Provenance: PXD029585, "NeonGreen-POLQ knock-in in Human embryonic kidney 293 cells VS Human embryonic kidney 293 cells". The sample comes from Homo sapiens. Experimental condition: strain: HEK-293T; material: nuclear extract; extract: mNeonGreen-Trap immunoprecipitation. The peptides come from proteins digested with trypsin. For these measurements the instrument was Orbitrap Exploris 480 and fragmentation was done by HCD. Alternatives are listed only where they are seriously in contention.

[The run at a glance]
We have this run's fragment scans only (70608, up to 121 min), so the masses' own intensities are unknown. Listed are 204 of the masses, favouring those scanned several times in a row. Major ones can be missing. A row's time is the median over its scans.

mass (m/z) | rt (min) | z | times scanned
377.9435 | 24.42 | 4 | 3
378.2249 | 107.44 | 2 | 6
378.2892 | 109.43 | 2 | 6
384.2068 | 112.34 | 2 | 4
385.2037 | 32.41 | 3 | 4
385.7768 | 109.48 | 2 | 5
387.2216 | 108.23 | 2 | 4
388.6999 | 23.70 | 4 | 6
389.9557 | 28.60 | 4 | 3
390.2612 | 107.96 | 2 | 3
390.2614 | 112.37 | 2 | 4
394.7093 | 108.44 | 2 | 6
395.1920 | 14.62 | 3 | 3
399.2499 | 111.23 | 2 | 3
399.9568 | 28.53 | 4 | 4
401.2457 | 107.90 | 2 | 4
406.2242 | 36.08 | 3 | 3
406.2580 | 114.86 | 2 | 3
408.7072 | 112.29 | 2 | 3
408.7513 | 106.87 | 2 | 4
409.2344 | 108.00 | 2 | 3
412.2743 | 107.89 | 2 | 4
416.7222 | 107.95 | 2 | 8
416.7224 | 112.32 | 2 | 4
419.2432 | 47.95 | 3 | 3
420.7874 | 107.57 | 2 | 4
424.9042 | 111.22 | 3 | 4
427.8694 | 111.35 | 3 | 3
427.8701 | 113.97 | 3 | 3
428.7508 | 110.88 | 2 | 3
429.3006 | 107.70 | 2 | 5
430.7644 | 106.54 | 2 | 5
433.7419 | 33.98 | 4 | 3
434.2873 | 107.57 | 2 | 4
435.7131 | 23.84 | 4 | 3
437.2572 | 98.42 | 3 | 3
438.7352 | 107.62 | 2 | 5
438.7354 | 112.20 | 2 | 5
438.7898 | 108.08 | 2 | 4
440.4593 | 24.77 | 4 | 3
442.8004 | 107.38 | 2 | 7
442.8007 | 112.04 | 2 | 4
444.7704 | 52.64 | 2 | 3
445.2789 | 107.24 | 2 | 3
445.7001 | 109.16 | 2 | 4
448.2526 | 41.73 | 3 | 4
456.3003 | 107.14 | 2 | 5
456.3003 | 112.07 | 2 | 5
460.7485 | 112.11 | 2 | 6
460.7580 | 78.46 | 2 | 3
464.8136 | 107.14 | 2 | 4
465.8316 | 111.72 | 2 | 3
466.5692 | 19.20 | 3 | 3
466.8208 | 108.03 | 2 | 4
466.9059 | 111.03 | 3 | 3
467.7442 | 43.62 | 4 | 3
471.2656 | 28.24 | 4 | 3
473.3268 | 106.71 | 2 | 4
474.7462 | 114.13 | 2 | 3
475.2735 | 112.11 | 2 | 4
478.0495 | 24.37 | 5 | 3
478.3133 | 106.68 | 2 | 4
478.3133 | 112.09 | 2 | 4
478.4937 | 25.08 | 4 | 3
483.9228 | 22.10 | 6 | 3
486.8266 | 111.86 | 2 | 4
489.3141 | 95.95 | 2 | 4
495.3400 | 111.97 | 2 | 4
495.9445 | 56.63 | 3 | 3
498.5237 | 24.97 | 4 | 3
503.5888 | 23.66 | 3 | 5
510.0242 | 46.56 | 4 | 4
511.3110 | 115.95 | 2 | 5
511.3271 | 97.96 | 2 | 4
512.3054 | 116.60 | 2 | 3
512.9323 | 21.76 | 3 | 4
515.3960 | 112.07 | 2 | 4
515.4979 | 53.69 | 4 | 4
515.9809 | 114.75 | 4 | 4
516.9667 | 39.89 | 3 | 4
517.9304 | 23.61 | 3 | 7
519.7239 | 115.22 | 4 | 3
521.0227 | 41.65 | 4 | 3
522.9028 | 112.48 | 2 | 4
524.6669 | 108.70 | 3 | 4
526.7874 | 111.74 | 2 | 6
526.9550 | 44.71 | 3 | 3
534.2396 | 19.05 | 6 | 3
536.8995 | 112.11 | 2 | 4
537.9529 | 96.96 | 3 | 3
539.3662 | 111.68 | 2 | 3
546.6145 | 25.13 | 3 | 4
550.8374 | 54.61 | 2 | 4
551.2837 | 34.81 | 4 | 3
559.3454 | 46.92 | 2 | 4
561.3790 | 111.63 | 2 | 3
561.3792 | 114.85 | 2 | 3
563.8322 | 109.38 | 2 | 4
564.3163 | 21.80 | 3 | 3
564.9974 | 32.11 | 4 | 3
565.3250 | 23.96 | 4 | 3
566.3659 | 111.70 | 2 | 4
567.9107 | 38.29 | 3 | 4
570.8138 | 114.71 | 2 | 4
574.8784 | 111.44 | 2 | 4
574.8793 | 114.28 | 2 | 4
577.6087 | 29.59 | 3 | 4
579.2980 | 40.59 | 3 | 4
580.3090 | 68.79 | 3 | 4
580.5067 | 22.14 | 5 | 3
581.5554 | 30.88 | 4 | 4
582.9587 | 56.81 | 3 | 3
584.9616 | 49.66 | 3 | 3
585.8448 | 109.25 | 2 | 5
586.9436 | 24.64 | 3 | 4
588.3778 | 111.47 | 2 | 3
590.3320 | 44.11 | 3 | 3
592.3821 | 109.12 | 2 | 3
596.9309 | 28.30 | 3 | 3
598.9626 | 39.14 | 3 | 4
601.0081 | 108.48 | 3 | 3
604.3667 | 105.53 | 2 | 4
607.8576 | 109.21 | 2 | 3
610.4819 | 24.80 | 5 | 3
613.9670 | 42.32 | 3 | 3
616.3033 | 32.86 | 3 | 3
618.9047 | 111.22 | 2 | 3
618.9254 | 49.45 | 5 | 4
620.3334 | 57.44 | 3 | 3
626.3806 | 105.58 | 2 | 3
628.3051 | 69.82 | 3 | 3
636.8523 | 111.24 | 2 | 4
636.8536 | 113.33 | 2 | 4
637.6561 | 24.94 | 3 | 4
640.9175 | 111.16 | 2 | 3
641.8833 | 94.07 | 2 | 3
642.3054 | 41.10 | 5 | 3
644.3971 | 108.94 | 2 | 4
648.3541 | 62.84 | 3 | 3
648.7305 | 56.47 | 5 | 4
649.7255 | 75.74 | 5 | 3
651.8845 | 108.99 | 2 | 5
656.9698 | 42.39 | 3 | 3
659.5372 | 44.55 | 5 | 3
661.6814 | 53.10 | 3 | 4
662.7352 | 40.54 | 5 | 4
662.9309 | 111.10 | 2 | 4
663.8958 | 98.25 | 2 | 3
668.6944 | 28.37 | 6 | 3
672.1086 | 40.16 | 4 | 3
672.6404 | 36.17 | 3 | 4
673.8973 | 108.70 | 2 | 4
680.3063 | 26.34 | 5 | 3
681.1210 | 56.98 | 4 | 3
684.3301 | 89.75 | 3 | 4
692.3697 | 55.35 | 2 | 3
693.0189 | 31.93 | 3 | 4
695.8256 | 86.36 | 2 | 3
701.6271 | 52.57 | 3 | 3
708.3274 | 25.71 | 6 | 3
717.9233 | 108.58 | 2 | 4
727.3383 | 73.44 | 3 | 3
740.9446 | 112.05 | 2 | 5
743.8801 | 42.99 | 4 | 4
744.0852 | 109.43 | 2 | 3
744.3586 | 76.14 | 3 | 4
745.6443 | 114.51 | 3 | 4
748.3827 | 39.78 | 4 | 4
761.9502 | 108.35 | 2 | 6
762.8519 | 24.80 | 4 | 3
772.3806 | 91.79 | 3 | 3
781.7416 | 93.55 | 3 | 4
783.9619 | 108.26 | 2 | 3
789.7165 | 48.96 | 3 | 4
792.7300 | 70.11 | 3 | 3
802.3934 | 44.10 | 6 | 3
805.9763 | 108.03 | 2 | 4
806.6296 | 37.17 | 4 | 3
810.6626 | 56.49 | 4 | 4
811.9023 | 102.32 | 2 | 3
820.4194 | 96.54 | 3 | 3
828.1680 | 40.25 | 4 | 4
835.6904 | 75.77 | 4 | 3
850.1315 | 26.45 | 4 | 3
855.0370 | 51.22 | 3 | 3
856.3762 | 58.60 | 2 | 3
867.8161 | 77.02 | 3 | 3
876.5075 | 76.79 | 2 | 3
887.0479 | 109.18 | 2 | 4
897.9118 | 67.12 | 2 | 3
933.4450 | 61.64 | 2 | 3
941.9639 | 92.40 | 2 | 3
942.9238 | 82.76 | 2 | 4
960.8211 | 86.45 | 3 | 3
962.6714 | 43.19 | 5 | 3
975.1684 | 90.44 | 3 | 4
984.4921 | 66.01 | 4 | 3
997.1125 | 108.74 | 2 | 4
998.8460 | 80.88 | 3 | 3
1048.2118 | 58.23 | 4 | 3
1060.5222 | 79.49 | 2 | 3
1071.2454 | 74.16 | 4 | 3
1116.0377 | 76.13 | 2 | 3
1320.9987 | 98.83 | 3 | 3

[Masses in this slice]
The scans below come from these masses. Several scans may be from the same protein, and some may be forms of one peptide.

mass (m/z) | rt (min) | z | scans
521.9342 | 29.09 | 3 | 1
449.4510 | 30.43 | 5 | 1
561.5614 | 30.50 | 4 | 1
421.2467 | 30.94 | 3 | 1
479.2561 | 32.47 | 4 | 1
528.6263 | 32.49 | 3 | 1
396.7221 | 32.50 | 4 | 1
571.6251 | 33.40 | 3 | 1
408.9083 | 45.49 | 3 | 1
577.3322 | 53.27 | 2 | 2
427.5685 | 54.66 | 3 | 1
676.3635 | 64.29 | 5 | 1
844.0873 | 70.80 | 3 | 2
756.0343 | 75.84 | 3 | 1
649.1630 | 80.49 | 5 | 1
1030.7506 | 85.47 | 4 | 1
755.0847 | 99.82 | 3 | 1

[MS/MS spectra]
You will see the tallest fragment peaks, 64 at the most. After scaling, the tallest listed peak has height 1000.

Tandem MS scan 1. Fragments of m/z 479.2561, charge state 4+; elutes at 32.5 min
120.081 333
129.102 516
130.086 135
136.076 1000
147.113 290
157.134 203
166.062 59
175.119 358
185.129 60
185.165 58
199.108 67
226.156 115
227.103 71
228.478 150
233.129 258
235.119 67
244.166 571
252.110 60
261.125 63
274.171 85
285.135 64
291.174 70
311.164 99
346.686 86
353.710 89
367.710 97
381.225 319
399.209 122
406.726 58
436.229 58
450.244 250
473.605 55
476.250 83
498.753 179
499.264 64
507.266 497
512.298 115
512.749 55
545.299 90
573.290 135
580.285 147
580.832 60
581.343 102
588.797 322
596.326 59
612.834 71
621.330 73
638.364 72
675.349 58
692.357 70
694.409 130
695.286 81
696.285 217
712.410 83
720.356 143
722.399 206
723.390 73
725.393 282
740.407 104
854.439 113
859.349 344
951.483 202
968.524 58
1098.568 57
Peak identities:
y(1)	147.11
y(2)	244.17
b(2)	185.13
b(4)	436.23
b(5)	573.29
b(6)	720.36
y(1)-H2O	129.10
y(1)-NH3	130.09
y(2)-H2O	226.16
a(2)	157.13
imm. F	120.08
Peptide: ALNHHFPESGPIVRDPK
Estimated confidence: 90%

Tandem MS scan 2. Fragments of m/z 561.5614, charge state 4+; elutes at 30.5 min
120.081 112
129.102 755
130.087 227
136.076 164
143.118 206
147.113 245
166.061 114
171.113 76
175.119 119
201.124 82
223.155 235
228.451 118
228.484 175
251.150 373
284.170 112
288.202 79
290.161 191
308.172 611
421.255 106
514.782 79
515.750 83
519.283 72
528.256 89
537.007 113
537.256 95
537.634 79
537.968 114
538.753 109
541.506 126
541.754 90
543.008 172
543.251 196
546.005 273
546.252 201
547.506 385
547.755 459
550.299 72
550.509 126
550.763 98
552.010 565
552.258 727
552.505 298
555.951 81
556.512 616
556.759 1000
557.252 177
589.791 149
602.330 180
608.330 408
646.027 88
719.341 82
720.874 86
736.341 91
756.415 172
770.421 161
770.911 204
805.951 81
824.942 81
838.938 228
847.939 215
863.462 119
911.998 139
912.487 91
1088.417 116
Peak identities:
y(1)	147.11
y(2)	284.17
y(14)²⁺	770.42
y(15)²⁺	805.95
y(15)³⁺	537.63
y(16)²⁺	863.46
y(17)²⁺	912.00
y(17)³⁺	608.33
y(18)³⁺	646.03
b(2)	171.11
b(3)	308.17
b(4)	421.26
y(1)-H2O	129.10
y(1)-NH3	130.09
y(6)-NH3	756.42
b(3)-H2O	290.16
a(2)	143.12
y(15)³⁺+i	537.97
Peptide: GLHLPDAGSGRQPALRPHVHK
Estimated confidence: 90%

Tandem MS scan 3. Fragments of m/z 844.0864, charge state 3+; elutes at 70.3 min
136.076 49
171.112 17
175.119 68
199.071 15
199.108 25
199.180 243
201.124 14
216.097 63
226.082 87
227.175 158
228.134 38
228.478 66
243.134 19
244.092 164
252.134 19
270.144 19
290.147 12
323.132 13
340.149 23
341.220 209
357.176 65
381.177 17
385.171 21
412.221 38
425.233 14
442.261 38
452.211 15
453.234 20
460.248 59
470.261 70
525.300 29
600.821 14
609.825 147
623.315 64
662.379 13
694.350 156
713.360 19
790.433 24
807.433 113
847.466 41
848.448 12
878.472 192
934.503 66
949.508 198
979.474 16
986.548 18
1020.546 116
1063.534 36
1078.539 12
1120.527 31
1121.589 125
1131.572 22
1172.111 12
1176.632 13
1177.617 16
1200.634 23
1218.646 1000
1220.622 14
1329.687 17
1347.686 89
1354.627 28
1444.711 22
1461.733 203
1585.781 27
Peak identities:
y(1)	175.12
y(6)	662.38
y(8)	790.43
y(9)	847.47
y(10)	934.50
y(11)	1063.53
y(12)	1176.63
b(10)	1120.53
b(12)	1354.63
y(22)-H2O²⁺	1131.57
imm. Y	136.08
Peptide: YSEDRIGLADYALESGGASVISTR
Estimated confidence: 90%
Likely also present: IINEPTAAAIAYGLDR/2 at m/z 844.46, with b(2) 227.18, y(2) 290.15, b(3) 341.22, y(4) 460.25, b(4) 470.26, y(5) 623.32, y(6) 694.35, y(7) 807.43, y(8) 878.47, y(9) 949.51, y(10) 1020.55, y(11) 1121.59, y(12) 1218.65, y(13) 1347.69, y(14) 1461.73

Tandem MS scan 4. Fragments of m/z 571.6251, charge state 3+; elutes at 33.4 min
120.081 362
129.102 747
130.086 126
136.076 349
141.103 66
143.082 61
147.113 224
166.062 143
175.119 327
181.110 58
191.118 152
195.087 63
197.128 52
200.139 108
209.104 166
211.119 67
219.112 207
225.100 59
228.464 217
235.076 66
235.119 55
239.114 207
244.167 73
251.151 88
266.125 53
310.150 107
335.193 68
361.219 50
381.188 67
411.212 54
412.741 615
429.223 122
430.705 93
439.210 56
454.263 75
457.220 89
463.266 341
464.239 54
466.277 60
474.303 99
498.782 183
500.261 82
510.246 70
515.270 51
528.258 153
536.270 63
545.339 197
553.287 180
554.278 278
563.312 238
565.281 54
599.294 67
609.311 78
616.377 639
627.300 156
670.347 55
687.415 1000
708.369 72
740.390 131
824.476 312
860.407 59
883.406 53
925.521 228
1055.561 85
Peak identities:
y(1)	147.11
y(3)	335.19
y(4)	464.24
y(5)	627.30
y(6)	740.39
b(7)	860.41
b(7)²⁺	430.71
y(1)-H2O	129.10
y(1)-NH3	130.09
a(2)	200.14
imm. Y	136.08
Peptide: NLHHTQELLYESTK
Estimated confidence: 90%

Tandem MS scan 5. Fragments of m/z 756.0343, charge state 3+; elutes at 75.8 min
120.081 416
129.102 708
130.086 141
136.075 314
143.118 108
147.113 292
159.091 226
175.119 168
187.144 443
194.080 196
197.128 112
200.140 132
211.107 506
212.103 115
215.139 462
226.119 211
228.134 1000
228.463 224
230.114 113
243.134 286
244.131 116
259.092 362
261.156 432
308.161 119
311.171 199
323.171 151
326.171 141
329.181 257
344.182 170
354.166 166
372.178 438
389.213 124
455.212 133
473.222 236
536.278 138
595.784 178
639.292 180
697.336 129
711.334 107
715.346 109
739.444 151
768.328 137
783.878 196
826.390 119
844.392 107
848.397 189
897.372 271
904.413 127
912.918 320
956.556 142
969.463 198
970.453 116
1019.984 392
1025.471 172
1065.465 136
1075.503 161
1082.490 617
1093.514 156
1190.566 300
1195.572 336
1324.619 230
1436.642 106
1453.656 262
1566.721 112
Peak identities:
y(1)	147.11
y(2)	261.16
y(3)	389.21
y(4)	536.28
y(5)	639.29
y(6)	768.33
y(7)	897.37
y(8)	1025.47
y(9)	1082.49
y(10)	1195.57
y(11)	1324.62
y(12)	1453.66
y(13)²⁺	783.88
y(14)²⁺	848.40
y(15)²⁺	912.92
y(16)²⁺	969.46
y(17)²⁺	1019.98
b(2)	228.13
b(3)	329.18
y(1)-H2O	129.10
y(1)-NH3	130.09
y(2)-NH3	244.13
y(9)-NH3	1065.47
y(12)-NH3	1436.64
y(15)-NH3²⁺	904.41
y(18)-NH3²⁺	1075.50
b(2)-NH3	211.11
b(3)-H2O	311.17
a(2)	200.14
int(TL-CO)	187.14
int(TL-H2O)	197.13
int(QT-H2O)	212.10
int(TL)	215.14
int(QT)	230.11
int(LE)	243.13
int(EE)	259.09
int(TLE-H2O)	326.17
int(TLE)	344.18
int(LEE-H2O)	354.17
int(LEE)	372.18
int(TLEE)	473.22
imm. F	120.08
Peptide: VQTLEELEELGKEECFQNK
Estimated confidence: 99%

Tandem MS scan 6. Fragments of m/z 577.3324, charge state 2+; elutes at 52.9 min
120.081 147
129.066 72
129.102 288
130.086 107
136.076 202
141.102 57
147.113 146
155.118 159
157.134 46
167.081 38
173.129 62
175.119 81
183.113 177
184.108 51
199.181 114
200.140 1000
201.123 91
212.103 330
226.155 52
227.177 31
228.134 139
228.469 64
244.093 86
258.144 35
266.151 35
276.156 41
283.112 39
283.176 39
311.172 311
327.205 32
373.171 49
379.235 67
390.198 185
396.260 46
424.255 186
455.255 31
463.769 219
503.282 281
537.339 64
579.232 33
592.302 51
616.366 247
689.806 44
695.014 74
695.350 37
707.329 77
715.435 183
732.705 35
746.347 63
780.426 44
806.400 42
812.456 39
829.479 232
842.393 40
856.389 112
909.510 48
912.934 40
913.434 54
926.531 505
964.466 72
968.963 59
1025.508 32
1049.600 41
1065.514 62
Peak identities:
y(1)	147.11
y(2)	276.16
y(3)	390.20
y(4)	503.28
y(5)	616.37
y(6)	715.44
y(7)	829.48
y(8)	926.53
y(8)²⁺	463.77
b(2)	228.13
y(1)-H2O	129.10
y(1)-NH3	130.09
y(2)-H2O	258.14
y(3)-NH3	373.17
y(7)-NH3	812.46
y(8)-NH3	909.51
y(8)-NH3²⁺	455.26
a(2)	200.14
int(PN-CO)	184.11
int(II-CO)	199.18
int(PN)	212.10
int(II)	227.18
int(PNV)	311.17
int(NVI)	327.21
int(LPNV)	424.26
int(PNVII)	537.34
Peptide: NLPNVIINEK
Estimated confidence: 99%
Likely also present: GADIM(ox)YTGTVDCWRK/3 at m/z 577.93, with b(2) 129.07, b(3) 244.09, y(4) 592.30, y(5) 707.33, y(6) 806.40, y(8) 964.47, y(9) 1065.51

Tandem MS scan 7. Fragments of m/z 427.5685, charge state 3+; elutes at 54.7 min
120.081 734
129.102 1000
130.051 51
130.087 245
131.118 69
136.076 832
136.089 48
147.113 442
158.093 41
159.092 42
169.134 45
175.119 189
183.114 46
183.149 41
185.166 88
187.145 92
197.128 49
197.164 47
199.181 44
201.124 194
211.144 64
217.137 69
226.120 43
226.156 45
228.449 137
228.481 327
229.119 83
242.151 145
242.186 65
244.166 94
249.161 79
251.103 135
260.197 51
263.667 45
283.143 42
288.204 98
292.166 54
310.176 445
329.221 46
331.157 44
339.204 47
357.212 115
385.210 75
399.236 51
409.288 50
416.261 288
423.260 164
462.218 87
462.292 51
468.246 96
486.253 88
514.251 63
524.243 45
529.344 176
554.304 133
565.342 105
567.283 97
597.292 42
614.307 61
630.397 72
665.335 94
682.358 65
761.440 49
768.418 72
Peak identities:
y(1)	147.11
y(2)	310.18
y(3)	423.26
y(4)	554.30
y(5)	682.36
b(2)	242.19
b(3)	357.21
y(1)-H2O	129.10
y(1)-NH3	130.09
y(2)-H2O	292.17
y(5)-NH3	665.34
b(3)-H2O	339.20
a(3)	329.22
int(KDLE)	486.25
imm. Y	136.08
Peptide: LKDLEQMLYK
Estimated confidence: 99%

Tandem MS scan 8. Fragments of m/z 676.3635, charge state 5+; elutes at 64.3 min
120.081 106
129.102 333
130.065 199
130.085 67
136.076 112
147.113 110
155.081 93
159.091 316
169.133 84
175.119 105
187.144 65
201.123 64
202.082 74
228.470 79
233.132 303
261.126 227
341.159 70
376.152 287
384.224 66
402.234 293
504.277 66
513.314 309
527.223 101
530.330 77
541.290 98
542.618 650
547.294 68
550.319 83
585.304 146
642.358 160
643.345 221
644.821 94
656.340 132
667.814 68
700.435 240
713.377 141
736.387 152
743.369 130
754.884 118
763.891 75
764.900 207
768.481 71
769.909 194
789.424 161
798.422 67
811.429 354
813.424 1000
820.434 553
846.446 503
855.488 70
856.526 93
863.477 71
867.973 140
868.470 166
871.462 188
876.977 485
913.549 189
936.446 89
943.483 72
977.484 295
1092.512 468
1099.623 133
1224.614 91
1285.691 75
Peak identities:
y(1)	147.11
y(4)	402.23
y(5)	530.33
y(7)	700.44
y(9)	856.53
y(10)	913.55
y(11)	1099.62
y(11)²⁺	550.32
y(13)	1285.69
y(13)²⁺	643.35
y(14)²⁺	736.39
y(15)²⁺	764.90
y(16)²⁺	813.42
y(16)³⁺	542.62
b(5)	585.30
b(6)	656.34
b(7)	743.37
b(8)	871.46
b(13)²⁺	713.38
b(14)²⁺	769.91
b(15)²⁺	820.43
b(15)³⁺	547.29
b(16)²⁺	876.98
y(1)-H2O	129.10
y(1)-NH3	130.09
y(2)-NH3	201.12
y(4)-H2O	384.22
b(15)-H2O²⁺	811.43
b(16)-H2O²⁺	867.97
b(16)-NH3²⁺	868.47
b(22)-NH3²⁺	1224.61
int(PG)	155.08
int(PGW)	341.16
int(PGWGE)	527.22
imm. W	159.09
Peptide: REAVEASKPKDVDLTLPGWGEWGGVGLKPSAK
Estimated confidence: 99%

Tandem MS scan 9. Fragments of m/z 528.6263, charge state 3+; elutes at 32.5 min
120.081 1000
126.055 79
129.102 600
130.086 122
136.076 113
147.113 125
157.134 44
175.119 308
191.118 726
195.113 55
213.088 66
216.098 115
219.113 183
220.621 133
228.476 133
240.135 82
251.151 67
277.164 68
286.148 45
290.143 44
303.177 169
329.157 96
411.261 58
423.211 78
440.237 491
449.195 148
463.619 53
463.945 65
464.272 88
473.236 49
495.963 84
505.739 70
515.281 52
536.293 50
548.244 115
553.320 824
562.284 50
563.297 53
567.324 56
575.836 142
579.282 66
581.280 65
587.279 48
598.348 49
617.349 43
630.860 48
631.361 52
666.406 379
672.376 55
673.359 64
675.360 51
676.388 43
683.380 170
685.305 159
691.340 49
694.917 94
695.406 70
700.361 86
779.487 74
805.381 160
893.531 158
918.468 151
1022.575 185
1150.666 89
Peak identities:
y(1)	175.12
y(2)	303.18
y(3)	440.24
y(3)²⁺	220.62
y(4)	553.32
y(4)²⁺	277.16
y(5)	666.41
y(6)	779.49
y(7)	893.53
y(8)	1022.58
y(9)	1150.67
y(9)²⁺	575.84
y(11)²⁺	683.38
b(2)	219.11
b(6)	691.34
b(7)	805.38
b(8)	918.47
y(2)-NH3	286.15
y(3)-NH3	423.21
y(4)-NH3	536.29
y(9)-NH3²⁺	567.32
y(10)-H2O²⁺	630.86
a(2)	191.12
int(SQ)	216.10
int(IH)	251.15
int(SQKE)	473.24
imm. F	120.08
y(10)-H2O²⁺+i	631.36
Peptide: AFSQKENLIIHQR
Estimated confidence: 99%

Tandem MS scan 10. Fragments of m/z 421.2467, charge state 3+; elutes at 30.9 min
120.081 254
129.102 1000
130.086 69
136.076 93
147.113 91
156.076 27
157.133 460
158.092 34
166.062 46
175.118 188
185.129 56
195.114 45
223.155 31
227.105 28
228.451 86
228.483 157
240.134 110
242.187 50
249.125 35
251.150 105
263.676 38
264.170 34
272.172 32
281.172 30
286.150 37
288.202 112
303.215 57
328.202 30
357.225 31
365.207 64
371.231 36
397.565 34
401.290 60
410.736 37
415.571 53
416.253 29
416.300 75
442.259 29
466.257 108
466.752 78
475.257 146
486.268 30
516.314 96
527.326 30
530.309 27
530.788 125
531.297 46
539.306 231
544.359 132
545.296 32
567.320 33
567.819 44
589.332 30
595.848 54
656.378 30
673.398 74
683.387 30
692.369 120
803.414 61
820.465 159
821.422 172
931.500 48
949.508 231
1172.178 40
Peak identities:
y(1)	147.11
y(2)	303.22
y(3)	416.30
y(4)	544.36
y(5)	673.40
y(6)	820.47
y(6)²⁺	410.74
y(7)	949.51
y(7)²⁺	475.26
y(8)²⁺	539.31
y(9)²⁺	595.85
y(9)³⁺	397.57
b(2)	185.13
b(4)	442.26
b(5)	589.33
y(1)-H2O	129.10
y(1)-NH3	130.09
y(4)-NH3	527.33
y(4)-NH3²⁺	264.17
y(5)-NH3	656.38
y(5)-H2O²⁺	328.20
y(7)-H2O	931.50
y(7)-H2O²⁺	466.26
y(7)-NH3²⁺	466.75
y(8)-H2O²⁺	530.31
y(8)-NH3²⁺	530.79
a(2)	157.13
precursor-NH3³⁺	415.57
int(LK)	242.19
int(LKE)	371.23
imm. F	120.08
Peptide: ALKEFEQLRK
Estimated confidence: 99%

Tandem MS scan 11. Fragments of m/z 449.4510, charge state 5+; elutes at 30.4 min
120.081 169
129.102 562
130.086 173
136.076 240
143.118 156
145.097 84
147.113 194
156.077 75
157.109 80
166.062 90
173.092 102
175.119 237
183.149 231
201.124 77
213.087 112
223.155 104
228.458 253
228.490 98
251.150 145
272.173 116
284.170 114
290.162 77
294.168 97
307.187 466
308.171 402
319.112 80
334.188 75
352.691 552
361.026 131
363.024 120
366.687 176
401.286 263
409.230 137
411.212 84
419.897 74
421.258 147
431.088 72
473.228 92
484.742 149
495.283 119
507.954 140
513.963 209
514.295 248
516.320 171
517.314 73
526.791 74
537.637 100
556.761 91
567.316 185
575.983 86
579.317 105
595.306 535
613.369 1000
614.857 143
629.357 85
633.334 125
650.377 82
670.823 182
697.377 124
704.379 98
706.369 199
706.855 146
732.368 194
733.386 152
The same neutral mass as scan 2, in a different charge state and at about the same time. The peaks in common include scan 2's b(3), b(4), y(1), y(2) and y(15)³⁺.
Peak identities:
y(1)	147.11
y(2)	284.17
y(14)³⁺	513.96
y(15)³⁺	537.64
y(16)³⁺	575.98
b(3)	308.17
b(4)	421.26
b(6)	633.33
b(7)	704.38
b(7)²⁺	352.69
b(12)²⁺	595.31
y(1)-H2O	129.10
y(1)-NH3	130.09
b(3)-H2O	290.16
a(2)	143.12
int(PHV)	334.19
y(14)³⁺+i	514.30
Peptide: GLHLPDAGSGRQPALRPHVHK
Estimated confidence: 90%

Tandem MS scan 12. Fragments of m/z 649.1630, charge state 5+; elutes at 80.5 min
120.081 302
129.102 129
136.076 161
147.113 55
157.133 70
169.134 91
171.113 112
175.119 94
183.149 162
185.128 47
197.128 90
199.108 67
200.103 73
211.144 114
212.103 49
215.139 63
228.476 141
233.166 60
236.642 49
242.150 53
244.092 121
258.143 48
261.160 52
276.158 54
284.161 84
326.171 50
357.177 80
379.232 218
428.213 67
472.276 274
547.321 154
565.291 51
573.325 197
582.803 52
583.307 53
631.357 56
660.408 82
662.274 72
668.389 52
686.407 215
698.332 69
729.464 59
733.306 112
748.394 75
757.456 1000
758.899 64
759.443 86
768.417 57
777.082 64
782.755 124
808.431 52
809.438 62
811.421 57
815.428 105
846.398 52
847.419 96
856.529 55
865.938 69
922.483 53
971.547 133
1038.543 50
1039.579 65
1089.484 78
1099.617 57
Peak identities:
y(1)	147.11
y(2)	276.16
y(4)	472.28
y(4)²⁺	236.64
y(5)	573.33
y(6)	686.41
b(2)	199.11
b(6)	698.33
b(7)	811.42
b(20)³⁺	782.76
y(1)-H2O	129.10
y(2)-H2O	258.14
a(2)	171.11
int(DPL)	326.17
imm. F	120.08
Peptide: TPLEQEIFNLLHKNKQPVTDPLLTPVEK
Estimated confidence: 90%

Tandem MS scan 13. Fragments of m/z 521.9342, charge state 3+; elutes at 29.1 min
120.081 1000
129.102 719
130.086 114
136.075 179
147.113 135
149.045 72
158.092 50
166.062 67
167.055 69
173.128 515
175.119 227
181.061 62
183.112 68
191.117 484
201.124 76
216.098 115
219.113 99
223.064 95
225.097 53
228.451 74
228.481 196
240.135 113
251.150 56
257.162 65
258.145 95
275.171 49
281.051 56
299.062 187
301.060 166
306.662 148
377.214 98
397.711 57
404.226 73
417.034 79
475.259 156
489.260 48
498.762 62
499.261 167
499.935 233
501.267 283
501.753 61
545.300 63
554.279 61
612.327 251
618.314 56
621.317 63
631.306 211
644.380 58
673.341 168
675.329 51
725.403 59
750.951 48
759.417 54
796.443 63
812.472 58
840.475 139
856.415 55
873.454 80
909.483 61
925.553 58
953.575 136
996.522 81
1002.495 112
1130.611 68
Peak identities:
y(1)	147.11
y(2)	275.17
y(4)	499.26
y(6)	759.42
y(7)	873.45
y(8)	1002.50
y(8)²⁺	501.75
y(9)	1130.61
y(11)²⁺	673.34
b(2)	219.11
y(1)-H2O	129.10
y(1)-NH3	130.09
y(2)-H2O	257.16
y(2)-NH3	258.15
y(7)-NH3	856.42
y(10)-NH3²⁺	621.32
a(2)	191.12
imm. F	120.08
Peptide: AFSQKENFLSHQK
Estimated confidence: 99%
Likely also present: GIGRGTVQALHATGAR/3 at m/z 522.29, with y(1) 175.12, y(4) 404.23, y(5) 475.26, y(7) 725.40, y(8) 796.44

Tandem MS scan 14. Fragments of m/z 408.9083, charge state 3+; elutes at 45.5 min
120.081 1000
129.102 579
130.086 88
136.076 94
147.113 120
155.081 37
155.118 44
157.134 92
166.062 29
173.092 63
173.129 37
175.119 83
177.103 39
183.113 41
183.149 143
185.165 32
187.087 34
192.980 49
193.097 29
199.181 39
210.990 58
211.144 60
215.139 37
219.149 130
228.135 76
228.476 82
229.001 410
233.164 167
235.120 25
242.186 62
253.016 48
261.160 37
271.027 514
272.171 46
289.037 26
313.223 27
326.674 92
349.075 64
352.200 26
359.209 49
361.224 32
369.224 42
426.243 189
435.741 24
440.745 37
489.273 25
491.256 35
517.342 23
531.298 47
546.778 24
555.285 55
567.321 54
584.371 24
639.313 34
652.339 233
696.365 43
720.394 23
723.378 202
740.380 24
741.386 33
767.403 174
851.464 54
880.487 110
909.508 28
Peak identities:
y(1)	175.12
y(2)	272.17
y(3)	369.22
y(4)	426.24
y(5)	555.29
y(6)	652.34
y(6)²⁺	326.67
y(7)	723.38
y(8)	851.46
b(2)	261.16
y(3)-NH3	352.20
a(2)	233.16
int(IKA)	313.22
imm. F	120.08
Peptide: FLIKAPEGPPR
Estimated confidence: 99%

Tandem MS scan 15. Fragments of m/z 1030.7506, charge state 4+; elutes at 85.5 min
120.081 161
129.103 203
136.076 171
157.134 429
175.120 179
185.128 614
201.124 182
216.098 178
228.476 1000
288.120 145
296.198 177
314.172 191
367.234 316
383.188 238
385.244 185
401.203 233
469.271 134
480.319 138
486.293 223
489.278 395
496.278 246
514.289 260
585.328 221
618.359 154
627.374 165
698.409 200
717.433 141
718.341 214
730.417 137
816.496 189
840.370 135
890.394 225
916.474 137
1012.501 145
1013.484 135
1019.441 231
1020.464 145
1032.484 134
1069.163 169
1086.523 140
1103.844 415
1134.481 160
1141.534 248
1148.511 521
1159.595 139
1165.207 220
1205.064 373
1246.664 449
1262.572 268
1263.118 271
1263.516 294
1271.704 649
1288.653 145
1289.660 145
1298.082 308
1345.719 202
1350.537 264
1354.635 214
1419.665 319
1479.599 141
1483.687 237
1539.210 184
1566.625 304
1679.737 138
Peak identities:
y(4)	489.28
y(6)	718.34
y(8)	890.39
y(9)	1019.44
y(10)	1134.48
y(11)	1263.52
y(12)	1350.54
y(13)	1479.60
y(14)	1566.63
y(20)²⁺	1148.51
y(21)²⁺	1205.06
y(22)²⁺	1262.57
y(23)²⁺	1298.08
y(24)²⁺	1354.64
y(26)²⁺	1483.69
y(29)³⁺	1103.84
y(30)³⁺	1141.53
y(31)³⁺	1165.21
b(2)	185.13
b(3)	314.17
b(4)	401.20
b(5)	514.29
b(6)	627.37
b(7)	698.41
y(1)-H2O	129.10
y(27)-NH3²⁺	1539.21
b(4)-H2O	383.19
b(5)-H2O	496.28
a(2)	157.13
a(5)	486.29
int(SL)	201.12
int(SQ)	216.10
int(AES)	288.12
int(SLLA)	385.24
int(PKDYLL)	730.42
imm. Y	136.08
Peptide: LAESLLALSQQEELADLPKDYLLSESEDEGDNDGERK
Estimated confidence: 99%

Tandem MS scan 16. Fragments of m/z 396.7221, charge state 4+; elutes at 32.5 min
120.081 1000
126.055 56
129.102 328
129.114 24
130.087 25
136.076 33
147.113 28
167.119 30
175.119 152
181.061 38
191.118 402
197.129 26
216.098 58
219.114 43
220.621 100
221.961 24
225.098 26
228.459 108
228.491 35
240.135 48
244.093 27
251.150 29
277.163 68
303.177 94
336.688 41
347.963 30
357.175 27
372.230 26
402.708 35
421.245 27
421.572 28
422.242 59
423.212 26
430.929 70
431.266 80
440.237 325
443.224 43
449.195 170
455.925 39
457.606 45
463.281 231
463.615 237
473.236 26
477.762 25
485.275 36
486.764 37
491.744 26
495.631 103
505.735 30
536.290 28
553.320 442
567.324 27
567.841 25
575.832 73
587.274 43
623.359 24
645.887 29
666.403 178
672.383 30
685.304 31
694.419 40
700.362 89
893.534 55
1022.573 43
Same neutral mass as scan 9, in a different charge state and at about the same time. Shared peaks include scan 9's y(3), y(3)²⁺, y(4), y(4)²⁺, y(5), y(7), y(8) and y(9)²⁺.
Peak identities:
y(1)	175.12
y(2)	303.18
y(3)	440.24
y(3)²⁺	220.62
y(4)	553.32
y(4)²⁺	277.16
y(5)	666.40
y(7)	893.53
y(8)	1022.57
y(9)²⁺	575.83
y(11)³⁺	455.93
b(2)	219.11
y(3)-NH3	423.21
y(4)-NH3	536.29
y(9)-NH3²⁺	567.32
a(2)	191.12
int(SQ)	216.10
int(EN)	244.09
int(IH)	251.15
int(ENL)	357.18
int(SQKE)	473.24
int(KENL)	485.28
imm. F	120.08
imm. R	129.11
Peptide: AFSQKENLIIHQR
Estimated confidence: 99%

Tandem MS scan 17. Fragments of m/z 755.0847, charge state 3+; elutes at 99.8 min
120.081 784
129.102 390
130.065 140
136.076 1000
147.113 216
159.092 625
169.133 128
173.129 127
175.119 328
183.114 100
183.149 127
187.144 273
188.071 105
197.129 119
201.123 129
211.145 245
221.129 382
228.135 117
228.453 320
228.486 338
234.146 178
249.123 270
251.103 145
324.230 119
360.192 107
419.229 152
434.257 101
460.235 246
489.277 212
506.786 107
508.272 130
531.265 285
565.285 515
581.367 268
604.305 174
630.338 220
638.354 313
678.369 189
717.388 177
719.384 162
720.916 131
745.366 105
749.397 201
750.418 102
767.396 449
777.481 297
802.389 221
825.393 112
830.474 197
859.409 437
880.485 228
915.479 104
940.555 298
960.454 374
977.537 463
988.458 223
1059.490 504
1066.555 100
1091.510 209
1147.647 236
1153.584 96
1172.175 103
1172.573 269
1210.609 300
Peak identities:
y(1)	147.11
y(2)	234.15
y(4)	434.26
y(6)	638.35
y(7)	767.40
y(8)	880.49
y(9)	1066.56
y(10)	1153.58
y(11)	1210.61
b(5)	581.37
b(7)	777.48
b(8)	940.56
b(16)²⁺	915.48
y(1)-H2O	129.10
precursor-NH3³⁺	749.40
int(PLL)	324.23
int(PVY)	360.19
imm. F	120.08
imm. Y	136.08
imm. W	159.09
Peptide: KEPLLPVYLGSWIEGFSLSK
Estimated confidence: 99%

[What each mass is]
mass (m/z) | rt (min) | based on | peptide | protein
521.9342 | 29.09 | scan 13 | AFSQKENFLSHQK | ZNF260
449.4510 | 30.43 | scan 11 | GLHLPDAGSGRQPALRPHVHK | ISL2
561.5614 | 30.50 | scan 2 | GLHLPDAGSGRQPALRPHVHK | ISL2
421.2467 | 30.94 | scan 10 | ALKEFEQLRK | UTP14A
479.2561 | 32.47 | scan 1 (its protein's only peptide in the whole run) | ALNHHFPESGPIVRDPK | TINF2 (rests on one peptide)
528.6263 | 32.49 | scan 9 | AFSQKENLIIHQR | ZNF260
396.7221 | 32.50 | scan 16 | AFSQKENLIIHQR | ZNF260
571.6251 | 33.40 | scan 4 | NLHHTQELLYESTK | CCDC77
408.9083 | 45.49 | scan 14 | FLIKAPEGPPR | UTP14A (or a close relative)
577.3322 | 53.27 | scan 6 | NLPNVIINEK | UTP14A
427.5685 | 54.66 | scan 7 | LKDLEQMLYK | CCDC77
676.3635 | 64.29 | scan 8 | REAVEASKPKDVDLTLPGWGEWGGVGLKPSAK | UTP14A (or a close relative)
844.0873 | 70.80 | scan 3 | YSEDRIGLADYALESGGASVISTR | SUN2
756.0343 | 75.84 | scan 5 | VQTLEELEELGKEECFQNK | UTP14A
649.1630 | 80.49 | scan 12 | TPLEQEIFNLLHKNKQPVTDPLLTPVEK | UTP14A
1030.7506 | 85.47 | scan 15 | LAESLLALSQQEELADLPKDYLLSESEDEGDNDGERK | UTP14A
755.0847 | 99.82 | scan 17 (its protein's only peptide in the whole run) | KEPLLPVYLGSWIEGFSLSK | TUT7 (rests on one peptide)

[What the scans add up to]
- Scans 4 and 7: 2 peptides of Coiled-coil domain-containing protein 77 (CCDC77, Q9BR77). These scans cover residues 274-287 and 431-440 of its 488 residues.
- Scans 5, 6, 8, 10, 12, 14 and 15: 7 peptides of U3 small nucleolar RNA-associated protein 14 homolog A (UTP14A, Q9BVJ6). These scans cover residues 6-42, 182-209, 264-273, 508-526, 613-644, 649-659 and 663-672 of its 771 residues. 2 of the peptides could also come from a close relative.
- Scans 9, 13 and 16: 2 peptides of Zinc finger protein 260 (ZNF260, Q3ZCT1). These scans cover residues 91-103 and 200-212 of its 412 residues.